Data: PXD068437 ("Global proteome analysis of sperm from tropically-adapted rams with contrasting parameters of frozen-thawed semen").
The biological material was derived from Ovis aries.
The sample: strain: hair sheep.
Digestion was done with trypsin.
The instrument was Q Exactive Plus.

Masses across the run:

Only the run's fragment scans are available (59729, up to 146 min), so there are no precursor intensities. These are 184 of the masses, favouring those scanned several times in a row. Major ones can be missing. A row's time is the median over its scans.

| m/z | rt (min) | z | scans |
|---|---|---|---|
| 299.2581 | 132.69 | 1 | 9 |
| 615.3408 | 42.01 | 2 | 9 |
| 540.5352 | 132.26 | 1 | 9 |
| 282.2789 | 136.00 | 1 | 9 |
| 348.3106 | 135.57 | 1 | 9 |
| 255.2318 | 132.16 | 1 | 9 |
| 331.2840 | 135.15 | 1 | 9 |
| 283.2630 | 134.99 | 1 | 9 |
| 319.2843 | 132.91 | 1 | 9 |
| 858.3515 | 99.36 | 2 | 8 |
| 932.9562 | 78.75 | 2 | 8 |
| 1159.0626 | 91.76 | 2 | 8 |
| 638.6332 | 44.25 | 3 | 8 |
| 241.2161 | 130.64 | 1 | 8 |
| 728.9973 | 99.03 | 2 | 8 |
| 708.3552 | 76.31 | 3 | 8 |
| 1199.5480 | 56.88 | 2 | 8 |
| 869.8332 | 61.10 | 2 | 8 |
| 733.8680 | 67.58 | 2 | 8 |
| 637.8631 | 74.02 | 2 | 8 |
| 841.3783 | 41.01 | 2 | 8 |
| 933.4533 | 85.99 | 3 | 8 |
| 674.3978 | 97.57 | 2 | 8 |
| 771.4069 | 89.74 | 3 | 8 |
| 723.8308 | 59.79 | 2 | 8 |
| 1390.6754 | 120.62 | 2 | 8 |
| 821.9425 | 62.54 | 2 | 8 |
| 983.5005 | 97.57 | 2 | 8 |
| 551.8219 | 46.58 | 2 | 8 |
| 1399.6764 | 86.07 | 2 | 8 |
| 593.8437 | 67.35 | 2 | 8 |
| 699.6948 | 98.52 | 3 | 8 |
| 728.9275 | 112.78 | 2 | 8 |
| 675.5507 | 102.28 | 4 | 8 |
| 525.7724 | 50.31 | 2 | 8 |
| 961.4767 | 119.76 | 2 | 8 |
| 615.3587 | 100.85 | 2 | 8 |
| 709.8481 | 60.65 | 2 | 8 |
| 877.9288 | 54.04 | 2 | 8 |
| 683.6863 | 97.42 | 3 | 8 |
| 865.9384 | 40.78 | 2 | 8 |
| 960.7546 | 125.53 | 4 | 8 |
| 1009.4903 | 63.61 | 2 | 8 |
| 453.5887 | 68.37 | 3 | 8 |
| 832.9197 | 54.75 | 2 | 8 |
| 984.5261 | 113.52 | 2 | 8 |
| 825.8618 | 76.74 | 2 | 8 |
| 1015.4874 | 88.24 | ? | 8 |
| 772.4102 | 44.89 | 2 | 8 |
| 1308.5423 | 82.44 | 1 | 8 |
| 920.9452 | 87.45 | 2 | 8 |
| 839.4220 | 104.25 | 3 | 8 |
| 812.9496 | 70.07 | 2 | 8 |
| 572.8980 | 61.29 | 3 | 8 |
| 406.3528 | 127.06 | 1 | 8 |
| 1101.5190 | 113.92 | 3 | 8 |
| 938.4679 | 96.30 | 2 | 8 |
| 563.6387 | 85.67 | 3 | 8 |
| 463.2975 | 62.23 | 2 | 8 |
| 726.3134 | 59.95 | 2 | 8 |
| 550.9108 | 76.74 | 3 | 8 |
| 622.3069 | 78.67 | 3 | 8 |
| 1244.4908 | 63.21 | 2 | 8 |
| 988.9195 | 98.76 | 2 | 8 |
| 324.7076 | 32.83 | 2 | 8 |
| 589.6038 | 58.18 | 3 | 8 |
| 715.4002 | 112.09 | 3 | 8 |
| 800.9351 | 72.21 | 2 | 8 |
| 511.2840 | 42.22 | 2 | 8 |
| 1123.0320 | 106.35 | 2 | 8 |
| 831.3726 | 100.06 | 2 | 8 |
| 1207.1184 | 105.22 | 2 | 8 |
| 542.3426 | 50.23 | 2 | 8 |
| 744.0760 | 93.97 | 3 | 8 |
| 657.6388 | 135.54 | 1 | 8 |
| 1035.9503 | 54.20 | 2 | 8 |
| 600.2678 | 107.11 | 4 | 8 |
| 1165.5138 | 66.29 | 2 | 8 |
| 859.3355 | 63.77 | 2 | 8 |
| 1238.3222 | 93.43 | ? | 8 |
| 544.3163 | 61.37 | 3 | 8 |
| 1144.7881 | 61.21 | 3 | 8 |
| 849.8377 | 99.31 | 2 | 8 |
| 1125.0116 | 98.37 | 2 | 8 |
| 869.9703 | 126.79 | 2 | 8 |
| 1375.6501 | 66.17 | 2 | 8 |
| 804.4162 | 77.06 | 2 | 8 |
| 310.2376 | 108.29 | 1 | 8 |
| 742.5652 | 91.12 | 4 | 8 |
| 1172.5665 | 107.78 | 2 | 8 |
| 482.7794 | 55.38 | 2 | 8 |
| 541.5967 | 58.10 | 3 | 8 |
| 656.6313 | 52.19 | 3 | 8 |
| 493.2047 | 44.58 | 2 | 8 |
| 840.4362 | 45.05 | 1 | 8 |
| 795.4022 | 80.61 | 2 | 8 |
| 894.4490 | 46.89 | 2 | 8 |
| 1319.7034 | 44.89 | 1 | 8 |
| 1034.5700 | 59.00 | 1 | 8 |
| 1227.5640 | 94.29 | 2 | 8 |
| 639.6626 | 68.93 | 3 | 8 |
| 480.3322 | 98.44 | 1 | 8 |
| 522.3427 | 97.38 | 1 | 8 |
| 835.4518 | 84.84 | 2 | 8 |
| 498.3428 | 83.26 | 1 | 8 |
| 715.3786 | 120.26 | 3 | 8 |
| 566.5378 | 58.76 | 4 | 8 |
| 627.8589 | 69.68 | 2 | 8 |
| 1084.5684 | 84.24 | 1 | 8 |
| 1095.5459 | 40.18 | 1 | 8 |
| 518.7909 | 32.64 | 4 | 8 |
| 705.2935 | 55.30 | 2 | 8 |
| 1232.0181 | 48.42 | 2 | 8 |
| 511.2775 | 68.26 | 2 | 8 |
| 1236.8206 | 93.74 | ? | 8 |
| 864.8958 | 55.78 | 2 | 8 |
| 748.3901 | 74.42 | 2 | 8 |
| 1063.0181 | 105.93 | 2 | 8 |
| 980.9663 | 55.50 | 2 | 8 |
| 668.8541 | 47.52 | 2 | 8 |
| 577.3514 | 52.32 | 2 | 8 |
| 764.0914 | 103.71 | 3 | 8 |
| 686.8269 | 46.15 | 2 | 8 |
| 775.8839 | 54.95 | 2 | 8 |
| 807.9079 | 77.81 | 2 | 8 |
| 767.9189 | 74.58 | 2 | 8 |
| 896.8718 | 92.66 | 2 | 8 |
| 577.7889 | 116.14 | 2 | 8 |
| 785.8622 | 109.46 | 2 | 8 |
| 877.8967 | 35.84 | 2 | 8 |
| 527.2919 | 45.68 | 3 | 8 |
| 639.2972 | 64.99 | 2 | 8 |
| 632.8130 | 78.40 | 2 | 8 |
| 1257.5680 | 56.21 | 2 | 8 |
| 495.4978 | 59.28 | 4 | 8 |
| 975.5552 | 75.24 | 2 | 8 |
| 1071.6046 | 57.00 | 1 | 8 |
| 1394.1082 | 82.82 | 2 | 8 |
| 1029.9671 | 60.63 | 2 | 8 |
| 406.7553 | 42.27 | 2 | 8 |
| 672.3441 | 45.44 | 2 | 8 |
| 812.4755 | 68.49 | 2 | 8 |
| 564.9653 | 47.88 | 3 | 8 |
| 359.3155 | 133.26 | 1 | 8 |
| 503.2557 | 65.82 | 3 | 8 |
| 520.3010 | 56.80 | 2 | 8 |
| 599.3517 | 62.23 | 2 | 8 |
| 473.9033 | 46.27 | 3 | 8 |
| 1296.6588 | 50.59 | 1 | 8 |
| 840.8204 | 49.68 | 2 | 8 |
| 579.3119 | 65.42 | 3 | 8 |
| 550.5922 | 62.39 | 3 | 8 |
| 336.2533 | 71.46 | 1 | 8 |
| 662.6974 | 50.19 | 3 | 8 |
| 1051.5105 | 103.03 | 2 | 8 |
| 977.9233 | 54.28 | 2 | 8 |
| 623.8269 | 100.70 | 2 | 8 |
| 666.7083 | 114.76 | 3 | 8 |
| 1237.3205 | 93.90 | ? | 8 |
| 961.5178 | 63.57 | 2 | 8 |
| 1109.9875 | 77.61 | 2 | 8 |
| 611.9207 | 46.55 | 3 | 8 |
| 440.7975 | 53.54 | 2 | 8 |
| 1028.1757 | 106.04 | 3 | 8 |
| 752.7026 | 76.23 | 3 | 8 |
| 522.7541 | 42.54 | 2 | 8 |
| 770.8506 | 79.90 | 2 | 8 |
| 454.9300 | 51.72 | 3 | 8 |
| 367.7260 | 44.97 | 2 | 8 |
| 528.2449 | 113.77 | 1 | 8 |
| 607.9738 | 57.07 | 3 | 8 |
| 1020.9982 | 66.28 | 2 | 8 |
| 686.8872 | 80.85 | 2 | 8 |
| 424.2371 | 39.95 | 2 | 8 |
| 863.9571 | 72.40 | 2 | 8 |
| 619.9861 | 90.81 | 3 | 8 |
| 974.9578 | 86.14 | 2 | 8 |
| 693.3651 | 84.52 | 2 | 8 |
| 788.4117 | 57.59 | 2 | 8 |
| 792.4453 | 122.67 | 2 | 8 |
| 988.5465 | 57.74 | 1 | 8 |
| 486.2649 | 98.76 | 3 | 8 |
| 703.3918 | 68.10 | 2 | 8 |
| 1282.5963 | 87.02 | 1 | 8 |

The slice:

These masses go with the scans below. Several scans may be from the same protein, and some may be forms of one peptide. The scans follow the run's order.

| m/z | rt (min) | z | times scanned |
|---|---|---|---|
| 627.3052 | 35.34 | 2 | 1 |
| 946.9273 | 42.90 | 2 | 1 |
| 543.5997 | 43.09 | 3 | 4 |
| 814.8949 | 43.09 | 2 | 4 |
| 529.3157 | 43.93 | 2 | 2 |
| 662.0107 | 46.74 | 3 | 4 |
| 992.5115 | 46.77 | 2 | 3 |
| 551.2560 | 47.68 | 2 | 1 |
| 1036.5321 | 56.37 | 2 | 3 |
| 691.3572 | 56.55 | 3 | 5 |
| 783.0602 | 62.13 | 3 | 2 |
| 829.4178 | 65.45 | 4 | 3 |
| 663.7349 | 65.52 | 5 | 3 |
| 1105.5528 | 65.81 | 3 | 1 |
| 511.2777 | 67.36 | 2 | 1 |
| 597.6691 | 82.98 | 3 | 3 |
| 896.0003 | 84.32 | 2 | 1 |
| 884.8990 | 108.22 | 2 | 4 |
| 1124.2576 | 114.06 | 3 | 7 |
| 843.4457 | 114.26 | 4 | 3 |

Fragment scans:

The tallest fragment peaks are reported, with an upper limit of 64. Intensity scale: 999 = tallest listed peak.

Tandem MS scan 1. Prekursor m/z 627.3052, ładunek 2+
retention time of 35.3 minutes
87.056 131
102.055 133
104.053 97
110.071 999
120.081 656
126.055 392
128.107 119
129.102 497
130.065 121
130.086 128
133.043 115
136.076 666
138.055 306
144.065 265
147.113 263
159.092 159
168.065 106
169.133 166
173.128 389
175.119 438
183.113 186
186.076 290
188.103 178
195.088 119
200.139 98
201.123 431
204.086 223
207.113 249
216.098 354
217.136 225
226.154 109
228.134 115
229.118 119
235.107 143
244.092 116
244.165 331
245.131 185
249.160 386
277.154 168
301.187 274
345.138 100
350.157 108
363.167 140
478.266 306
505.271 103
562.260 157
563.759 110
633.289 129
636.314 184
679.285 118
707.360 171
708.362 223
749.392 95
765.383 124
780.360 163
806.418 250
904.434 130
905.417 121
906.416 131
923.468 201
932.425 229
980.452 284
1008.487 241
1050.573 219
Assigned peaks: y3 at 350.157, y6 at 679.285, y8 at 906.416, b2 at 235.107, y2-18 at 195.088, a2 at 207.113, Imm-N at 87.056, Imm-H at 110.071, Imm-F at 120.081
Best match: FSLNLNTNHGH
Estimated confidence: toss-up
From: Glucose-6-phosphate isomerase (GPI, A0AC11BKA2), if the peptide is right

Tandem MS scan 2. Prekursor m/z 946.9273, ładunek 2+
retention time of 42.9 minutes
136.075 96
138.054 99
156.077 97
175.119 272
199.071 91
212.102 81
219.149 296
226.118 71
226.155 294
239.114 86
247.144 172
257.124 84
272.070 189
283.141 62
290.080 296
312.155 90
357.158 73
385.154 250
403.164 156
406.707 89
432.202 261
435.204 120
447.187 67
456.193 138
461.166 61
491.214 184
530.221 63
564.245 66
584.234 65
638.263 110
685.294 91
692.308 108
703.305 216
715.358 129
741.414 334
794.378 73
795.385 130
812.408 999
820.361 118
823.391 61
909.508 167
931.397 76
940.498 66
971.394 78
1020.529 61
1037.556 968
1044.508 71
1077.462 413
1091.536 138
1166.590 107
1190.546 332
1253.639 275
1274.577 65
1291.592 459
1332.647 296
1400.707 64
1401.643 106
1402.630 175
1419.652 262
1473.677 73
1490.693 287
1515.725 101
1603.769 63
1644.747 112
Assigned peaks: y1 at 175.119, y3 at 435.204, y4 at 564.245, y5 at 692.308, y6 at 820.361, y8 at 1077.462, y9 at 1190.546, y10 at 1291.592, y11 at 1419.652, y12 at 1490.693, y13 at 1603.769, b2 at 290.080, b3 at 403.164, b6 at 703.305, y7-17 at 931.397, y10-17 at 1274.577, y11-18 at 1401.643, y11-17 at 1402.630, b2-18 at 272.070, b3-18 at 385.154, b4-18 at 456.193, b6-18 at 685.294
Best match: EC[Carbamidomethyl]LAQTIEQQQEMER
Estimated confidence: near certain
From: Cilia- and flagella-associated protein 58 central coiled coil domain-containing protein (JEQ12_011649, A0A836CSM5)
Probably mixed in: FVEDFSEPKPPSVPC[Carbamidomethyl]R (2+), giving b2 at 247.144, y3 at 432.202, b4 at 491.214, y6 at 715.358, y7 at 812.408, y8 at 940.498, y9 at 1037.556, y10 at 1166.590, y12 at 1400.707, y13 at 1515.725

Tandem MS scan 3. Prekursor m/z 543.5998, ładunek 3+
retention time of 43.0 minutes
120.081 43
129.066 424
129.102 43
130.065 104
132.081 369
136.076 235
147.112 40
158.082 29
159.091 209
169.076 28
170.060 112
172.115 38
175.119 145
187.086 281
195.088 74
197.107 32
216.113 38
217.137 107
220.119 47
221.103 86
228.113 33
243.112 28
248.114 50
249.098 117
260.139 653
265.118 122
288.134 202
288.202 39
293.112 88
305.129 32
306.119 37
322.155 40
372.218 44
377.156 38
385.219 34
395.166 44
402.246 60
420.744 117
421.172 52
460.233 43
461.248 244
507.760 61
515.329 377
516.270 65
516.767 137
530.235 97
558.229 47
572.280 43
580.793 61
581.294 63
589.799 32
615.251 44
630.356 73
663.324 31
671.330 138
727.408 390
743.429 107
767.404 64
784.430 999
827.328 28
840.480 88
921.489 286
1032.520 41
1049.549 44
Assigned peaks: y1 at 175.119, y2 at 288.202, y3 at 402.246, y4 at 515.329, y5 at 630.356, y6 at 727.408, y7 at 784.430, y8 at 921.489, y8^2 at 461.248, y9 at 1049.549, y10^2 at 589.799, y11^2 at 671.330, b2 at 288.134, y3-17 at 385.219, y7-17 at 767.404, y9-17 at 1032.520, y9-18^2 at 516.270, y9-17^2 at 516.767, y10-18^2 at 580.793, a2 at 260.139, internal HG at 195.088, internal YE-28 at 265.118, internal YE at 293.112, internal EQH-18 at 377.156, internal EQH at 395.166, internal YEQ at 421.172, internal YEQH at 558.229, Imm-Y at 136.076, Imm-W at 159.091, y10-18^2+i at 581.294
Best match: TWYEQHGPDLNLR
Estimated confidence: near certain
From: Glucose-6-phosphate isomerase (GPI, A0AC11BKA2)

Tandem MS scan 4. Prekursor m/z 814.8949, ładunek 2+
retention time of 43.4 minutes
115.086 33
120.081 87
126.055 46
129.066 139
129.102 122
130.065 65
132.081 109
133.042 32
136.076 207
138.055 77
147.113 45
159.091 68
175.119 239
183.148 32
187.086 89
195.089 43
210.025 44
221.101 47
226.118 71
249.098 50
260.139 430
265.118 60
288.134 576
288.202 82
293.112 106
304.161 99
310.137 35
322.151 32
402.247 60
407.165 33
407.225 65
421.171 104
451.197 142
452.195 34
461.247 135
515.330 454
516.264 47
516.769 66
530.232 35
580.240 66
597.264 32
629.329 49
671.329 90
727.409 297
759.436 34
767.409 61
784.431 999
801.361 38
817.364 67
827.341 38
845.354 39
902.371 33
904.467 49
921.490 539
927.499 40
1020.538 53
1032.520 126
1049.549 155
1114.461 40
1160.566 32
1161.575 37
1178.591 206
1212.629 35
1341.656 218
The same neutral mass as scan 3, at another charge and at about the same time. The peaks in common include that scan's y3, y4, y6, y7, y8, y8^2, y9 and y11^2.
Assigned peaks: y1 at 175.119, y2 at 288.202, y3 at 402.247, y4 at 515.330, y6 at 727.409, y7 at 784.431, y8 at 921.490, y8^2 at 461.247, y9 at 1049.549, y10 at 1178.591, y11 at 1341.656, y11^2 at 671.329, b2 at 288.134, b3 at 451.197, b4 at 580.240, b6 at 845.354, b7 at 902.371, b9 at 1114.461, y7-17 at 767.409, y8-17 at 904.467, y9-17 at 1032.520, y9-17^2 at 516.769, b6-18 at 827.341, a2 at 260.139, a6 at 817.364, internal HG at 195.089, internal YE-28 at 265.118, internal YE at 293.112, internal HGPD at 407.165, internal YEQ at 421.171, Imm-Y at 136.076, Imm-W at 159.091
Best match: TWYEQHGPDLNLR
Estimated confidence: near certain
From: Glucose-6-phosphate isomerase (GPI, A0AC11BKA2)

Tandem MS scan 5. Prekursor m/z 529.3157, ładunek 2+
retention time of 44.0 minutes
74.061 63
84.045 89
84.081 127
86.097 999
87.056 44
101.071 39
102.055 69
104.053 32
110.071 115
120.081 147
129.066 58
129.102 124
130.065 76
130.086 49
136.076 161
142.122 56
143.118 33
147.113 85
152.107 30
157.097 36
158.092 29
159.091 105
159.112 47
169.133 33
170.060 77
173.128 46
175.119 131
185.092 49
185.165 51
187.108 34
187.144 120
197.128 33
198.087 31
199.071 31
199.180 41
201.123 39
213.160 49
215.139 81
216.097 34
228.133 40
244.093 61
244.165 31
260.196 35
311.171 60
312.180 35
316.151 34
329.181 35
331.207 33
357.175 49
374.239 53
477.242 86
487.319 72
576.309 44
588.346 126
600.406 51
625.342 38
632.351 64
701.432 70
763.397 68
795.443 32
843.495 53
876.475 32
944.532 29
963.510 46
Assigned peaks: y1 at 147.113, y2 at 260.196, y3 at 374.239, y4 at 487.319, y4^2 at 244.165, y5 at 600.406, y7 at 843.495, y8 at 944.532, b2 at 215.139, b3 at 329.181, y1-18 at 129.102, y1-17 at 130.086, b2-18 at 197.128, b3-18 at 311.171, a2 at 187.144, internal NEL at 357.175, Imm-T at 74.061, Imm-E-18 at 84.045, Imm-K-17 at 84.081, Imm-L/I at 86.097, Imm-N at 87.056, Imm-E at 102.055
Best match: LTNELLNLK
Estimated confidence: near certain
From: Cilia- and flagella-associated protein 58 central coiled coil domain-containing protein (JEQ12_011649, A0A836CSM5)

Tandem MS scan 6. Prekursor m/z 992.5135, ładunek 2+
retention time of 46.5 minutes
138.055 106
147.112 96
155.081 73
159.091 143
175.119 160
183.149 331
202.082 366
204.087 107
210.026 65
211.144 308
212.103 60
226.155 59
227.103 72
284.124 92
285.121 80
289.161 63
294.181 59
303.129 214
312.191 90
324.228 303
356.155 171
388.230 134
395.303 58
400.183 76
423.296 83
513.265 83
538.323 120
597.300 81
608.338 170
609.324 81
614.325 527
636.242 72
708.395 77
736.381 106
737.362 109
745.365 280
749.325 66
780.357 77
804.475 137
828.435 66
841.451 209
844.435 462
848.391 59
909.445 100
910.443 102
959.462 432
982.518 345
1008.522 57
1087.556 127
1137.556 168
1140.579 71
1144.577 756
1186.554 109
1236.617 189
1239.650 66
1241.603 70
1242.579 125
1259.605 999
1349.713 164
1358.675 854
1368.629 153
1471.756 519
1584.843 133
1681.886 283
Assigned peaks: y1 at 175.119, y2 at 289.161, y3 at 388.230, y5 at 614.325, y6 at 745.365, y7 at 844.435, y8 at 959.462, y9 at 1087.556, y10 at 1144.577, y11 at 1259.605, y12 at 1358.675, y13 at 1471.756, y13^2 at 736.381, y14 at 1584.843, y15 at 1681.886, y15^2 at 841.451, b2 at 202.082, b3 at 303.129, b4 at 400.183, b5 at 513.265, b11 at 1140.579, b12 at 1239.650, y5-17 at 597.300, y11-18 at 1241.603, y11-17 at 1242.579, b3-18 at 285.121, b6-18 at 608.338, b6-17 at 609.324, b7-17 at 708.395, internal PI-28 at 183.149, internal PI at 211.144, internal PE at 227.103, internal TPI-18 at 294.181, internal TPI at 312.191, internal PIL at 324.228, internal PILV at 423.296, internal PILVD at 538.323
Best match: SNTPILVDGKDVMPEVNR
Estimated confidence: near certain
From: Glucose-6-phosphate isomerase (GPI, A0AC11BKA2)

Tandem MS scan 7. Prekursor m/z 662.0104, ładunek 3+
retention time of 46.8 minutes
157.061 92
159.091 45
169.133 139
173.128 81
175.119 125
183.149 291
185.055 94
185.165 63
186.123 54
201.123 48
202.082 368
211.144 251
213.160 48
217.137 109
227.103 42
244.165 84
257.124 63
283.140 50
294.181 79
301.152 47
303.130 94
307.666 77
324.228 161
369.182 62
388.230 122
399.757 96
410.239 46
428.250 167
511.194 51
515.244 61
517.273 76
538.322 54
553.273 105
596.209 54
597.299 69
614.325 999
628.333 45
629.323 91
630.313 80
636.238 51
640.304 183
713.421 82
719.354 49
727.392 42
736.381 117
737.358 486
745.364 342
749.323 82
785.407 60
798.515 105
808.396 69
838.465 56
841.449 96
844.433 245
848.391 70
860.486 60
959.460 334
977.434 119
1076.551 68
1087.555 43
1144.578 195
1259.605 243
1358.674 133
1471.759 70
Same neutral mass as scan 6, at another charge and at about the same time. Shared peaks include that scan's y8, y9, y10, y11, y12, y13, y13^2 and y15^2.
Assigned peaks: y1 at 175.119, y3 at 388.230, y4 at 517.273, y5 at 614.325, y5^2 at 307.666, y6 at 745.364, y7 at 844.433, y8 at 959.460, y9 at 1087.555, y10 at 1144.578, y11 at 1259.605, y12 at 1358.674, y13 at 1471.759, y13^2 at 736.381, y15^2 at 841.449, b2 at 202.082, b3 at 303.130, y5-17 at 597.299, b2-17 at 185.055, internal PI-28 at 183.149, internal LV-28 at 185.165, internal GK at 186.123, internal PI at 211.144, internal LV at 213.160, internal PE at 227.103, internal DGK at 301.152, internal PIL at 324.228, internal PILVD at 538.322
Best match: SNTPILVDGKDVMPEVNR
Estimated confidence: near certain
From: Glucose-6-phosphate isomerase (GPI, A0AC11BKA2)
Probably mixed in: YDGYHLVEVTAPSSYAGR (3+), giving y5 at 553.273, b5 at 636.238, y6 at 640.304, y7 at 737.358, b6 at 749.323, y8 at 808.396, b7 at 848.391, b8 at 977.434

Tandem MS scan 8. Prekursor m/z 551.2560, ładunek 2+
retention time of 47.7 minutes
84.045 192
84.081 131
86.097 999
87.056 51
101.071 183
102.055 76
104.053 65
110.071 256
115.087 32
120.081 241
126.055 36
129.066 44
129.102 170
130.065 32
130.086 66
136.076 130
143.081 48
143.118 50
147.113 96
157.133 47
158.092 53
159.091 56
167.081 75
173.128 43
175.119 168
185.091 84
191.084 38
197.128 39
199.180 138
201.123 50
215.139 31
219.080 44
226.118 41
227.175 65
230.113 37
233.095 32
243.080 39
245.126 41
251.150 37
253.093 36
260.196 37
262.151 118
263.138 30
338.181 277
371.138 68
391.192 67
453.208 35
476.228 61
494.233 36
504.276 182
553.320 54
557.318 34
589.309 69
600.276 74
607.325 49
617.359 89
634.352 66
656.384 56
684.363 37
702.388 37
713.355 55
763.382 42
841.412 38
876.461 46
Assigned peaks: y1 at 175.119, y2 at 338.181, y3 at 453.208, y4 at 600.276, y5 at 713.355, y6 at 841.412, y1-17 at 158.092, b2-18 at 243.080, b3-18 at 371.138, a1 at 102.055, a2 at 233.095, Imm-E-18 at 84.045, Imm-L/I at 86.097, Imm-Q at 101.071, Imm-M at 104.053, Imm-F at 120.081, Imm-Y at 136.076
Best match: EMQIFDYR
Estimated confidence: near certain
From: Cilia- and flagella-associated protein 58 central coiled coil domain-containing protein (JEQ12_011649, A0A836CSM5)

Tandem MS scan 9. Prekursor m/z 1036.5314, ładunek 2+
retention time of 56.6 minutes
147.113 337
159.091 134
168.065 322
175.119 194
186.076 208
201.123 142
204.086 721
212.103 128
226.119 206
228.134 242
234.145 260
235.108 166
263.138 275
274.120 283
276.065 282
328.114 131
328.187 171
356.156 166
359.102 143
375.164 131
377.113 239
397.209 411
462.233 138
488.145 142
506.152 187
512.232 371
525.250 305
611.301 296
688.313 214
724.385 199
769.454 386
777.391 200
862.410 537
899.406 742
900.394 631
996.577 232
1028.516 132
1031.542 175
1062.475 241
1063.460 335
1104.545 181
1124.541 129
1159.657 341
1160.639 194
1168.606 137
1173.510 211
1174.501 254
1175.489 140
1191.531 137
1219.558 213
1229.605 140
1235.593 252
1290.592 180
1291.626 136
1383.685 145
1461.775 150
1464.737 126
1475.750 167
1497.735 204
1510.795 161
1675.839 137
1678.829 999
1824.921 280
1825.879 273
Assigned peaks: y1 at 147.113, y2 at 234.145, y3 at 397.209, y4 at 512.232, y5 at 611.301, y6 at 724.385, y9 at 1031.542, y10 at 1168.606, y12 at 1383.685, y13 at 1497.735, b2 at 235.108, b4 at 462.233, b11 at 1235.593, b13 at 1461.775, b15 at 1675.839, internal LVD at 328.187
Best match: FSLNLNTNHGHILVDYSK
Estimated confidence: near certain
From: Glucose-6-phosphate isomerase (GPI, A0AC11BKA2)

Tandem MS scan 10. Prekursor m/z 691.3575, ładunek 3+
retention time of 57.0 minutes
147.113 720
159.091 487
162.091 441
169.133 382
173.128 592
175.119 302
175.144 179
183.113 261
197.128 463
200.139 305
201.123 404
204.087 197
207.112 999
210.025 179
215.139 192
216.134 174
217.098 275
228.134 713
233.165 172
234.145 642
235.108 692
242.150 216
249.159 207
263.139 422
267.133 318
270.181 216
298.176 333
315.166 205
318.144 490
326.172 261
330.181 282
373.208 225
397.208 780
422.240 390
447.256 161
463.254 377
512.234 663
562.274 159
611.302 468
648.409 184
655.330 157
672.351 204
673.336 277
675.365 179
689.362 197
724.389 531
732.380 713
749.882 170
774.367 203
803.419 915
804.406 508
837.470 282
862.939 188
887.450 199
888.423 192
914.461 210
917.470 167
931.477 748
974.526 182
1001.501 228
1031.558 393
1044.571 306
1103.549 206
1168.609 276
Same neutral mass as scan 9, in a different charge state and at about the same time. The peaks in common include that scan's y1, y2, y3, y4, y5, y6, y9 and y10.
Assigned peaks: y1 at 147.113, y2 at 234.145, y3 at 397.208, y4 at 512.234, y5 at 611.302, y6 at 724.389, y7 at 837.470, y8 at 974.526, y9 at 1031.558, y10 at 1168.609, y15^2 at 862.939, b2 at 235.108, b6 at 689.362, y2-18 at 216.134, b2-18 at 217.098, b3-18 at 330.181, a2 at 207.112, internal SLN at 315.166
Best match: FSLNLNTNHGHILVDYSK
Estimated confidence: near certain
From: Glucose-6-phosphate isomerase (GPI, A0AC11BKA2)

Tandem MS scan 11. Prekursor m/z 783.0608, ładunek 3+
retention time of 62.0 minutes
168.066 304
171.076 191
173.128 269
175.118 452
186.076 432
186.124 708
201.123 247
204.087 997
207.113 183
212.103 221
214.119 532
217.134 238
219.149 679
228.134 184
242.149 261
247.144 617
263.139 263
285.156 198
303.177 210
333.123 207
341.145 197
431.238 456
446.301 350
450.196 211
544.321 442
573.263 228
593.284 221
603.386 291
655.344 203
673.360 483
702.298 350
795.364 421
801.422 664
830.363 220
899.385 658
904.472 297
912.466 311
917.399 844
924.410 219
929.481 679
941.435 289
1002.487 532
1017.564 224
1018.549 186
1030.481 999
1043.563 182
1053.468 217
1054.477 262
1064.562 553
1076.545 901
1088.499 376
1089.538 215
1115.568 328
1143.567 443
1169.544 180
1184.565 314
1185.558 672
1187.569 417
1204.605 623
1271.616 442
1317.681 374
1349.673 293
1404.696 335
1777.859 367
Assigned peaks: y1 at 175.118, y2 at 303.177, y3 at 431.238, y4 at 544.321, y5 at 673.360, y6 at 801.422, y7 at 929.481, y8 at 1076.545, y9 at 1204.605, y10 at 1317.681, b5 at 573.263, b6 at 702.298, b7 at 830.363, b8 at 917.399, b9 at 1030.481, b10 at 1143.567, b11 at 1271.616, y5-18 at 655.344, y7-17 at 912.466, y9-17 at 1187.569, b8-18 at 899.385, b8-18^2 at 450.196, a9 at 1002.487, a10 at 1115.568, internal SI-28 at 173.128, internal SI at 201.123, internal IQ at 242.149
Best match: SREEAEQSIIQFQQEIQQR
Estimated confidence: near certain
From: Cilia- and flagella-associated protein 58 central coiled coil domain-containing protein (JEQ12_011649, A0A836CSM5)

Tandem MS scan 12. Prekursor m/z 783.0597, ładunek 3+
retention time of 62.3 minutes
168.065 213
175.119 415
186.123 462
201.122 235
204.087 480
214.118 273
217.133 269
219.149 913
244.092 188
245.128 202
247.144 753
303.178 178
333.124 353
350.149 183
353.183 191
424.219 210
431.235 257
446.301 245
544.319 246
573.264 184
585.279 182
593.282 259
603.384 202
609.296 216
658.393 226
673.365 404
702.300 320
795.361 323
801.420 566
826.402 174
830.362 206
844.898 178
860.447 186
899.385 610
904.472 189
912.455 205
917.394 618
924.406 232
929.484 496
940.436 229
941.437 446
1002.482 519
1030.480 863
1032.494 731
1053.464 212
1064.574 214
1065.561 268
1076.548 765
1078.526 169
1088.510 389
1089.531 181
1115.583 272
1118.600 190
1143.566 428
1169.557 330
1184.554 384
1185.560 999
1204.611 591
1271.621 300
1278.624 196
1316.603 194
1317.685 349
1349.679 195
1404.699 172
The same precursor as scan 11 and at about the same time. Recurring here: scan 11's y3, y4, y5, y6, y7, y8, y9 and y10.
Assigned peaks: y1 at 175.119, y2 at 303.178, y3 at 431.235, y4 at 544.319, y5 at 673.365, y6 at 801.420, y7 at 929.484, y8 at 1076.548, y9 at 1204.611, y10 at 1317.685, b5 at 573.264, b6 at 702.300, b7 at 830.362, b8 at 917.394, b9 at 1030.480, b10 at 1143.566, b11 at 1271.621, y7-17 at 912.455, b8-18 at 899.385, b18-17^2 at 1078.526, a9 at 1002.482
Best match: SREEAEQSIIQFQQEIQQR
Estimated confidence: near certain
From: Cilia- and flagella-associated protein 58 central coiled coil domain-containing protein (JEQ12_011649, A0A836CSM5)

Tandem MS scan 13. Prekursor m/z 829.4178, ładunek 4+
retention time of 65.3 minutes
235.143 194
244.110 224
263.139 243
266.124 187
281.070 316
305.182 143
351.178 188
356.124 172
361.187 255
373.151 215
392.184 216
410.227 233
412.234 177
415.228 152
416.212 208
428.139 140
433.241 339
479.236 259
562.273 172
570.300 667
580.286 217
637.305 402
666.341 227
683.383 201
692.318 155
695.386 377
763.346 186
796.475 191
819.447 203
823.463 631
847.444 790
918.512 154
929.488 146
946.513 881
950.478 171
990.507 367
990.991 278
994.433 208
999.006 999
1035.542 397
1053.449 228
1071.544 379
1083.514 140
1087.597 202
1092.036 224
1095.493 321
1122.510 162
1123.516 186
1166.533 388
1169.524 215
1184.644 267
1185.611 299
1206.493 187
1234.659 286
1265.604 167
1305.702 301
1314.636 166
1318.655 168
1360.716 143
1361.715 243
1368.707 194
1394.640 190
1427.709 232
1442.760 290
Assigned peaks: y3 at 305.182, y4 at 433.241, y5 at 570.300, y6 at 683.383, y7 at 796.475, y9 at 1087.597, y10 at 1234.659, y11 at 1305.702, y12 at 1442.760, y17^2 at 950.478, y18^2 at 999.006, y18^3 at 666.341, y20^2 at 1092.036, b3 at 351.178, b4 at 479.236, b5 at 580.286, b6 at 637.305, b8 at 847.444, b9 at 946.513, b12 at 1318.655, y4-18 at 415.228, y4-17 at 416.212, y20-17^2 at 1083.514, b5-18 at 562.273, b9-17 at 929.488, a8 at 819.447, a9 at 918.512, internal WG at 244.110, internal HQ at 266.124, internal WGE at 373.151
Best match: VNHQTGPIVWGEPGTNGQHAFYQLIHQGTK
Estimated confidence: near certain
From: Glucose-6-phosphate isomerase (GPI, A0AC11BKA2)

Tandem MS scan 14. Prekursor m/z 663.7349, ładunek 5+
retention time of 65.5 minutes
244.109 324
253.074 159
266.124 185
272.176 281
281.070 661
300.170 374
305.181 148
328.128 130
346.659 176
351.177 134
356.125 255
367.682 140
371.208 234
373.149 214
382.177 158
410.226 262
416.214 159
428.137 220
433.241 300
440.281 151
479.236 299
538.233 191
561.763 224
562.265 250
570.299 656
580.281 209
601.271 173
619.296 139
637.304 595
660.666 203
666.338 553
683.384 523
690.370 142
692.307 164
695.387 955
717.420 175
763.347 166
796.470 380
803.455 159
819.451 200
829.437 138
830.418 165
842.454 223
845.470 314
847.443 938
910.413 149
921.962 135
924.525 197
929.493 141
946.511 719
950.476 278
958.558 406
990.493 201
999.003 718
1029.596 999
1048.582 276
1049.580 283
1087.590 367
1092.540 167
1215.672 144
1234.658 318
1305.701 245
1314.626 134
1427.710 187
Same neutral mass as scan 13, in a different charge state and at about the same time. The peaks in common include scan 13's y6, y7, y9, y10, y11, y17^2, y18^2 and y18^3.
Assigned peaks: y3 at 305.181, y4 at 433.241, y5 at 570.299, y6 at 683.384, y7 at 796.470, y8 at 924.525, y9 at 1087.590, y10 at 1234.658, y11 at 1305.701, y16^2 at 921.962, y17^2 at 950.476, y18^2 at 999.003, y18^3 at 666.338, b3 at 351.177, b4 at 479.236, b5 at 580.281, b6 at 637.304, b7^2 at 367.682, b8 at 847.443, b9 at 946.511, y4-17 at 416.214, y18-17^2 at 990.493, b6-18 at 619.296, b8-18 at 829.437, b8-17 at 830.418, b9-17 at 929.493, a8 at 819.451, internal WG at 244.109, internal HQ at 266.124, internal WGE at 373.149, internal AFY at 382.177
Best match: VNHQTGPIVWGEPGTNGQHAFYQLIHQGTK
Estimated confidence: near certain
From: Glucose-6-phosphate isomerase (GPI, A0AC11BKA2)

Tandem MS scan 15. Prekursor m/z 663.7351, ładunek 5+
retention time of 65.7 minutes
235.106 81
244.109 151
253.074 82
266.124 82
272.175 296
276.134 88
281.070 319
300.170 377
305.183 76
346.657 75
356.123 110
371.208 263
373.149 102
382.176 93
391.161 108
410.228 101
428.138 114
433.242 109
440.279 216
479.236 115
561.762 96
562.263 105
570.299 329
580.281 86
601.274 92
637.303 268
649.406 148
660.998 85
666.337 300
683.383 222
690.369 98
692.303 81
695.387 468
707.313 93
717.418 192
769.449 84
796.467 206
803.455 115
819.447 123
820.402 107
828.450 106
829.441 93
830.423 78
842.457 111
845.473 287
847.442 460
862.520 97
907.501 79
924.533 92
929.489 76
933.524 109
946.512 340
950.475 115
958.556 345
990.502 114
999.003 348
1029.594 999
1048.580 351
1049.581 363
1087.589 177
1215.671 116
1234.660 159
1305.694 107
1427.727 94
The same precursor as scan 14 and at about the same time. Recurring here: scan 14's y7, y8, y9, y10, y11, y17^2, y18^2 and y18^3.
Assigned peaks: y3 at 305.183, y4 at 433.242, y5 at 570.299, y6 at 683.383, y7 at 796.467, y8 at 924.533, y9 at 1087.589, y10 at 1234.660, y11 at 1305.694, y17^2 at 950.475, y18^2 at 999.003, y18^3 at 666.337, b4 at 479.236, b5 at 580.281, b6 at 637.303, b8 at 847.442, b9 at 946.512, y8-17 at 907.501, b8-17 at 830.423, b9-17 at 929.489, a8 at 819.447, internal WGE at 373.149, internal AFY at 382.176
Best match: VNHQTGPIVWGEPGTNGQHAFYQLIHQGTK
Estimated confidence: near certain
From: Glucose-6-phosphate isomerase (GPI, A0AC11BKA2)

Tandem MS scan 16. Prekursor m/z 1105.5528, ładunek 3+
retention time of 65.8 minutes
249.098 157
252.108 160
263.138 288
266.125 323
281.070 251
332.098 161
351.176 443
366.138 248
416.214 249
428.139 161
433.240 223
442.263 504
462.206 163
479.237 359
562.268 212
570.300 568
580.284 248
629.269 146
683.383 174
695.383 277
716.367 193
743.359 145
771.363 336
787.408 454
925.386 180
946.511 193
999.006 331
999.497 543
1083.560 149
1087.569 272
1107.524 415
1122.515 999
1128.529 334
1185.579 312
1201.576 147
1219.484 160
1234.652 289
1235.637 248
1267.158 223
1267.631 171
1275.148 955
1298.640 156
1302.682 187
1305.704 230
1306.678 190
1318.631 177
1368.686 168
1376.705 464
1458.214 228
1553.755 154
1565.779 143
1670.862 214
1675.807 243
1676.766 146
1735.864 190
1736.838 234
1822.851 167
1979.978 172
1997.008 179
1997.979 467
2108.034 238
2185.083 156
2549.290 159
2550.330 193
Same neutral mass as scan 14, in a different charge state and at about the same time. The peaks in common include scan 14's b5, b9, y4, y5, y6, y10, y11 and y18^2.
Assigned peaks: y4 at 433.240, y5 at 570.300, y6 at 683.383, y10 at 1234.652, y11 at 1305.704, y18 at 1997.008, y18^2 at 999.006, b3 at 351.176, b4 at 479.237, b5 at 580.284, b9 at 946.511, y4-17 at 416.214, y18-17 at 1979.978, y19-18 at 2108.034, b4-17 at 462.206, b5-18 at 562.268
Best match: VNHQTGPIVWGEPGTNGQHAFYQLIHQGTK
Estimated confidence: very likely
From: Glucose-6-phosphate isomerase (GPI, A0AC11BKA2)

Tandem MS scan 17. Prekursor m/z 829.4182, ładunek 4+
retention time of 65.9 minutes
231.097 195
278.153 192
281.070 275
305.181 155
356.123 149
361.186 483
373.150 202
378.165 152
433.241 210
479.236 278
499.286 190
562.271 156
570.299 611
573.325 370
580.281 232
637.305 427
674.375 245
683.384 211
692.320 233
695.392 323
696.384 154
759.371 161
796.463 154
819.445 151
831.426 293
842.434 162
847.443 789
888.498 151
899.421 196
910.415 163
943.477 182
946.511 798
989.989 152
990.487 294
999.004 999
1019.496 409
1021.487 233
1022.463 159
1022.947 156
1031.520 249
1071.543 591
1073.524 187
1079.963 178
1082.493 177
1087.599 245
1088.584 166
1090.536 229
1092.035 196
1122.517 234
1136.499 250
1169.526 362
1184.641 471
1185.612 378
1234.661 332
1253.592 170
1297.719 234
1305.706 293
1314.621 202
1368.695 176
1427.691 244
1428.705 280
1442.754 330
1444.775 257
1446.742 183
The same precursor as scan 13. The peaks in common include that scan's y6, y7, y9, y10, y11, y12, y18^2 and y20^2.
Assigned peaks: y3 at 305.181, y4 at 433.241, y5 at 570.299, y6 at 683.384, y7 at 796.463, y9 at 1087.599, y10 at 1234.661, y11 at 1305.706, y12 at 1442.754, y18^2 at 999.004, y20^2 at 1092.035, b4 at 479.236, b5 at 580.281, b6 at 637.305, b8 at 847.443, b9 at 946.511, y18-18^2 at 989.989, y18-17^2 at 990.487, b5-18 at 562.271, a8 at 819.445, internal WGE at 373.150
Best match: VNHQTGPIVWGEPGTNGQHAFYQLIHQGTK
Estimated confidence: near certain
From: Glucose-6-phosphate isomerase (GPI, A0AC11BKA2)

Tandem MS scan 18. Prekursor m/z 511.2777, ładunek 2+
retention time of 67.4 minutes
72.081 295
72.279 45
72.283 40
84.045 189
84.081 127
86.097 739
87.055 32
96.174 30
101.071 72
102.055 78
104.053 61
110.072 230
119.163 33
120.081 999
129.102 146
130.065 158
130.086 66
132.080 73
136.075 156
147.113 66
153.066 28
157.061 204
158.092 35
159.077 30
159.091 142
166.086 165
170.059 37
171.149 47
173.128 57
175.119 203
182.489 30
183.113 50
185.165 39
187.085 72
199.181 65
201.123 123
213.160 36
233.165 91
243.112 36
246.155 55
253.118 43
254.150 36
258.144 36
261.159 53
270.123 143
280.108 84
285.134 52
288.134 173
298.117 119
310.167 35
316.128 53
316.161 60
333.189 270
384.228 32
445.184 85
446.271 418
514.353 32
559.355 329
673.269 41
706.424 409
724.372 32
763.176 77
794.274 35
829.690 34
Assigned peaks: y1 at 175.119, y2 at 246.155, y3 at 333.189, y4 at 446.271, y5 at 559.355, y6 at 706.424, b2 at 316.128, y1-17 at 158.092, y3-17 at 316.161, b2-18 at 298.117, b3-18 at 445.184, a1 at 102.055, a2 at 288.134, internal SA at 159.077, internal LS-28 at 173.128, internal LS-18 at 183.113, internal LS at 201.123, internal FL-28 at 233.165, internal FL at 261.159, Imm-E-18 at 84.045, Imm-L/I at 86.097, Imm-F at 120.081, Imm-W at 159.091
Best match: EWFLLSAR
Estimated confidence: near certain
From: Glucose-6-phosphate isomerase (GPI, A0AC11BKA2)

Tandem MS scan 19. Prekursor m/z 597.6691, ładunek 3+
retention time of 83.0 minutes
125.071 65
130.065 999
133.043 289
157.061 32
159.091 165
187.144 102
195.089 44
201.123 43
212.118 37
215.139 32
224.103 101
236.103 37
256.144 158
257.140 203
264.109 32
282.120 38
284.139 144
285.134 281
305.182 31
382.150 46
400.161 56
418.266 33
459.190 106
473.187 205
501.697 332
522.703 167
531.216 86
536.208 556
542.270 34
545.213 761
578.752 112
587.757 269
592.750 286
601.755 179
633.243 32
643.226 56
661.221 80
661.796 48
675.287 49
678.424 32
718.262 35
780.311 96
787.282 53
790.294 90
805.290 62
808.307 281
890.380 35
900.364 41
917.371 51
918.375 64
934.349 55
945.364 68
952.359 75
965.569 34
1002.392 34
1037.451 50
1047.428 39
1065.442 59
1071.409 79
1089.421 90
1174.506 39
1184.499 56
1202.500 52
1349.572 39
Assigned peaks: y3 at 305.182, y4 at 418.266, y6 at 678.424, y9 at 965.569, b2 at 215.139, y4-17^2 at 201.123, a2 at 187.144
Best match: TLASLNPESSLFIIASK
Estimated confidence: very likely
From: Glucose-6-phosphate isomerase (GPI, A0AC11BKA2)

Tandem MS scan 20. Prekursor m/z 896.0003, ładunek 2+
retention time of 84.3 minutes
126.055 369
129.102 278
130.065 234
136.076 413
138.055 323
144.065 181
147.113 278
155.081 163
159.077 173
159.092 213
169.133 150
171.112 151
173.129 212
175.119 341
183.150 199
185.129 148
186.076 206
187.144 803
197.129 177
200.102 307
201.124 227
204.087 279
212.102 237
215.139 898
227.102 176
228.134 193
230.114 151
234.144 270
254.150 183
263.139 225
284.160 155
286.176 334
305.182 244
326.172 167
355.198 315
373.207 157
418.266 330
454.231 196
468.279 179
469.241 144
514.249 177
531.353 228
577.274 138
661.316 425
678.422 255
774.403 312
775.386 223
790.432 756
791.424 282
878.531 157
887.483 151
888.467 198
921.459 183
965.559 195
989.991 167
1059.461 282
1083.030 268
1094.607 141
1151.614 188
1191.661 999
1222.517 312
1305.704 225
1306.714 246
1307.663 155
Same neutral mass as scan 19, at another charge. Shared peaks include that scan's b2, y3, y4, y6 and y9.
Assigned peaks: y1 at 147.113, y2 at 234.144, y3 at 305.182, y4 at 418.266, y5 at 531.353, y6 at 678.422, y8 at 878.531, y9 at 965.559, y10 at 1094.607, y11 at 1191.661, y12 at 1305.704, b2 at 215.139, b3 at 286.176, b4 at 373.207, y1-18 at 129.102, b2-18 at 197.129, b4-18 at 355.198, b5-18 at 468.279, a2 at 187.144, parent-17^2 at 887.483, internal LNPE at 454.231, internal PESSL at 514.249, internal PESSLF at 661.316, y12+i at 1306.714
Best match: TLASLNPESSLFIIASK
Estimated confidence: near certain
From: Glucose-6-phosphate isomerase (GPI, A0AC11BKA2)

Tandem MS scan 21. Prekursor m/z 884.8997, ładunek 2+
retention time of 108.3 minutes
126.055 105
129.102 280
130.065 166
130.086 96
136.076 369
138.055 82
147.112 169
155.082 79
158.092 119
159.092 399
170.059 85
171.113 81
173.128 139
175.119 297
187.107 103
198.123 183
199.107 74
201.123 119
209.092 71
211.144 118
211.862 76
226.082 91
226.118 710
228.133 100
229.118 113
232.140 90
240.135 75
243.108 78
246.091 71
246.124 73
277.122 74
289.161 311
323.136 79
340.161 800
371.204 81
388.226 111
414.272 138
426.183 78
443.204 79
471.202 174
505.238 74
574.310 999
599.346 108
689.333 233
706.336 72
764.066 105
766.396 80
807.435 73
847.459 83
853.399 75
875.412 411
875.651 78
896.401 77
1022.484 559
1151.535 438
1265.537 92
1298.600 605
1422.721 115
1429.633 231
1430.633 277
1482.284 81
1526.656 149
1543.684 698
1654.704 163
Assigned peaks: y1 at 175.119, y2 at 232.140, y3 at 289.161, y4 at 388.226, y5 at 574.310, y6 at 689.333, y7 at 875.412, y8 at 1022.484, y9 at 1151.535, y10 at 1298.600, y11 at 1429.633, y12 at 1543.684, b2 at 226.118, b3 at 340.161, b4 at 471.202, y1-17 at 158.092, y4-17 at 371.204, y12-17 at 1526.656, y13-17 at 1654.704, b2-17 at 209.092, b3-17 at 323.136, a2 at 198.123, a4 at 443.204, internal QN at 243.108, internal NM at 246.091, Imm-W at 159.092, y11+i at 1430.633
Best match: PQNMFEFWDWVGGR
Estimated confidence: near certain
From: Glucose-6-phosphate isomerase (GPI, A0AC11BKA2)

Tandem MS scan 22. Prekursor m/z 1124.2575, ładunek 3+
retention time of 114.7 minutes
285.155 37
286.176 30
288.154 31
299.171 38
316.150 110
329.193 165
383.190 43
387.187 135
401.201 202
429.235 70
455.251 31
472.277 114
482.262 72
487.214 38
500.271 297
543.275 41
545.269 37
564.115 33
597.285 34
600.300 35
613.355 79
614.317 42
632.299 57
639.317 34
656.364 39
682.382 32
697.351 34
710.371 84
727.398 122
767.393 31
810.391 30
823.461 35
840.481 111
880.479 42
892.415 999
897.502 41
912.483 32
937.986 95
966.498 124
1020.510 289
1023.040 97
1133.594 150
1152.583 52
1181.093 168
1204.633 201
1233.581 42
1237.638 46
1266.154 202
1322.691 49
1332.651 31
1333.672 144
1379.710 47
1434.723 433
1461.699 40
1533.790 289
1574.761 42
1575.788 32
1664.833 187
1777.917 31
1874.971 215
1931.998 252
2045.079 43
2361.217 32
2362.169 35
Assigned peaks: y3 at 329.193, y5 at 545.269, y6 at 632.299, y8 at 892.415, y9 at 1020.510, y10 at 1133.594, y11 at 1204.633, y12 at 1333.672, y13 at 1434.723, y14 at 1533.790, y14^2 at 767.393, y15 at 1664.833, y16 at 1777.917, y17 at 1874.971, y17^2 at 937.986, y18 at 1931.998, y18^2 at 966.498, y19 at 2045.079, y19^2 at 1023.040, y22^2 at 1152.583, y23^2 at 1181.093, y24^2 at 1237.638, y25^2 at 1266.154, y26^2 at 1322.691, y27^2 at 1379.710, b3 at 286.176, b4 at 401.201, b5 at 500.271, b6 at 613.355, b7 at 727.398, b8 at 840.481, b9 at 897.502, b4-18 at 383.190, b5-18 at 482.262, b7-17 at 710.371, b8-17 at 823.461, b9-17 at 880.479, a5 at 472.277, internal NIG at 285.155, internal TDV at 316.150, internal ITDV at 429.235
Best match: AITDVINIGIGGSDLGPLMVTEALKPYSSEGPR
Estimated confidence: near certain
From: Glucose-6-phosphate isomerase (GPI, A0AC11BKA2)

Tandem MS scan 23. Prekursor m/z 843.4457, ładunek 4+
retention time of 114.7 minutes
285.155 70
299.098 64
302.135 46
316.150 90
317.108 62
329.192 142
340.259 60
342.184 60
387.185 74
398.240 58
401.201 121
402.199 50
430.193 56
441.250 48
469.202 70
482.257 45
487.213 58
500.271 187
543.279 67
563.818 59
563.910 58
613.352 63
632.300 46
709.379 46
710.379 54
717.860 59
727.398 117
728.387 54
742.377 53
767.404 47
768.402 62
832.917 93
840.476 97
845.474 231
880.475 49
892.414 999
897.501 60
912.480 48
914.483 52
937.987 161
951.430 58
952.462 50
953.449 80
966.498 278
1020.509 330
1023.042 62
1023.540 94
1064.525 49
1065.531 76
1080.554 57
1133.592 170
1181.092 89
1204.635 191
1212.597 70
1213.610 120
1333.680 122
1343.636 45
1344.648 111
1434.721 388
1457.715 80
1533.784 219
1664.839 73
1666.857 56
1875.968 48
Same neutral mass as scan 22, at another charge and at about the same time. Recurring here: that scan's y13, y14, y14^2, y15, y17^2, y18^2, y19^2 and y23^2.
Assigned peaks: y3 at 329.192, y6 at 632.300, y8 at 892.414, y9 at 1020.509, y10 at 1133.592, y11 at 1204.635, y12 at 1333.680, y13 at 1434.721, y13^2 at 717.860, y14 at 1533.784, y14^2 at 767.404, y15 at 1664.839, y15^2 at 832.917, y17^2 at 937.987, y18^2 at 966.498, y19^2 at 1023.042, y20^2 at 1080.554, y23^2 at 1181.092, b4 at 401.201, b5 at 500.271, b6 at 613.352, b7 at 727.398, b8 at 840.476, b9 at 897.501, b5-18 at 482.257, b7-18 at 709.379, b7-17 at 710.379, b9-17 at 880.475, internal NIG at 285.155, internal TEA at 302.135, internal TDV at 316.150, internal GGSD at 317.108, internal PLM at 342.184, internal INIG at 398.240, internal PLMV at 441.250, y19^2+i at 1023.540
Best match: AITDVINIGIGGSDLGPLMVTEALKPYSSEGPR
Estimated confidence: near certain
From: Glucose-6-phosphate isomerase (GPI, A0AC11BKA2)

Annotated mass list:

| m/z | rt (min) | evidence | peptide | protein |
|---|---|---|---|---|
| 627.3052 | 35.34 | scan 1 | FSLNLNTNHGH (only a guess) | GPI, if the peptide is right |
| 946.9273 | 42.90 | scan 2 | EC[Carbamidomethyl]LAQTIEQQQEMER | Cilia- and flagella-associated protein 58 central coiled coil domain-containing protein (A0A836CSM5) |
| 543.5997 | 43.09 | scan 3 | TWYEQHGPDLNLR | GPI |
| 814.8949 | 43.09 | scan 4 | TWYEQHGPDLNLR | GPI |
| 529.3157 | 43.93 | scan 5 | LTNELLNLK | Cilia- and flagella-associated protein 58 central coiled coil domain-containing protein (A0A836CSM5) |
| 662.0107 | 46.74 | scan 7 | SNTPILVDGKDVMPEVNR | GPI |
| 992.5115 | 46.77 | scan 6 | SNTPILVDGKDVMPEVNR | GPI |
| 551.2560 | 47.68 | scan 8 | EMQIFDYR | Cilia- and flagella-associated protein 58 central coiled coil domain-containing protein (A0A836CSM5) |
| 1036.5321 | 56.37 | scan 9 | FSLNLNTNHGHILVDYSK | GPI |
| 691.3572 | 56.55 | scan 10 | FSLNLNTNHGHILVDYSK | GPI |
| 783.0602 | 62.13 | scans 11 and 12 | SREEAEQSIIQFQQEIQQR | Cilia- and flagella-associated protein 58 central coiled coil domain-containing protein (A0A836CSM5) |
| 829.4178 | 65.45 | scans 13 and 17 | VNHQTGPIVWGEPGTNGQHAFYQLIHQGTK | GPI |
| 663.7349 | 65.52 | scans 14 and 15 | VNHQTGPIVWGEPGTNGQHAFYQLIHQGTK | GPI |
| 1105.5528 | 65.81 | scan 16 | VNHQTGPIVWGEPGTNGQHAFYQLIHQGTK | GPI |
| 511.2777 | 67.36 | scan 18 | EWFLLSAR | GPI |
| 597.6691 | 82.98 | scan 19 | TLASLNPESSLFIIASK | GPI |
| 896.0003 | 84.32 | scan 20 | TLASLNPESSLFIIASK | GPI |
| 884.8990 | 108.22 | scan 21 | PQNMFEFWDWVGGR | GPI |
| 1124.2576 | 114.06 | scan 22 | AITDVINIGIGGSDLGPLMVTEALKPYSSEGPR | GPI |
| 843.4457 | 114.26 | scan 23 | AITDVINIGIGGSDLGPLMVTEALKPYSSEGPR | GPI |

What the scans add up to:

- Scans 2, 5, 8, 11 and 12: 4 peptides of Cilia- and flagella-associated protein 58 central coiled coil domain-containing protein (JEQ12_011649, A0A836CSM5). These scans cover residues 181-214, 457-464 and 780-788 of its 1030 residues.
- Scans 3, 4, 6, 7, 9, 10, 13, 14, 15, 16, 17, 18, 19, 20, 21, 22 and 23: 8 peptides of Glucose-6-phosphate isomerase (GPI, A0AC11BKA2). These scans cover residues 23-35, 48-65, 115-132, 156-188, 203-219, 235-242, 268-281 and 379-408 of its 565 residues. Scan 1 may belong here too.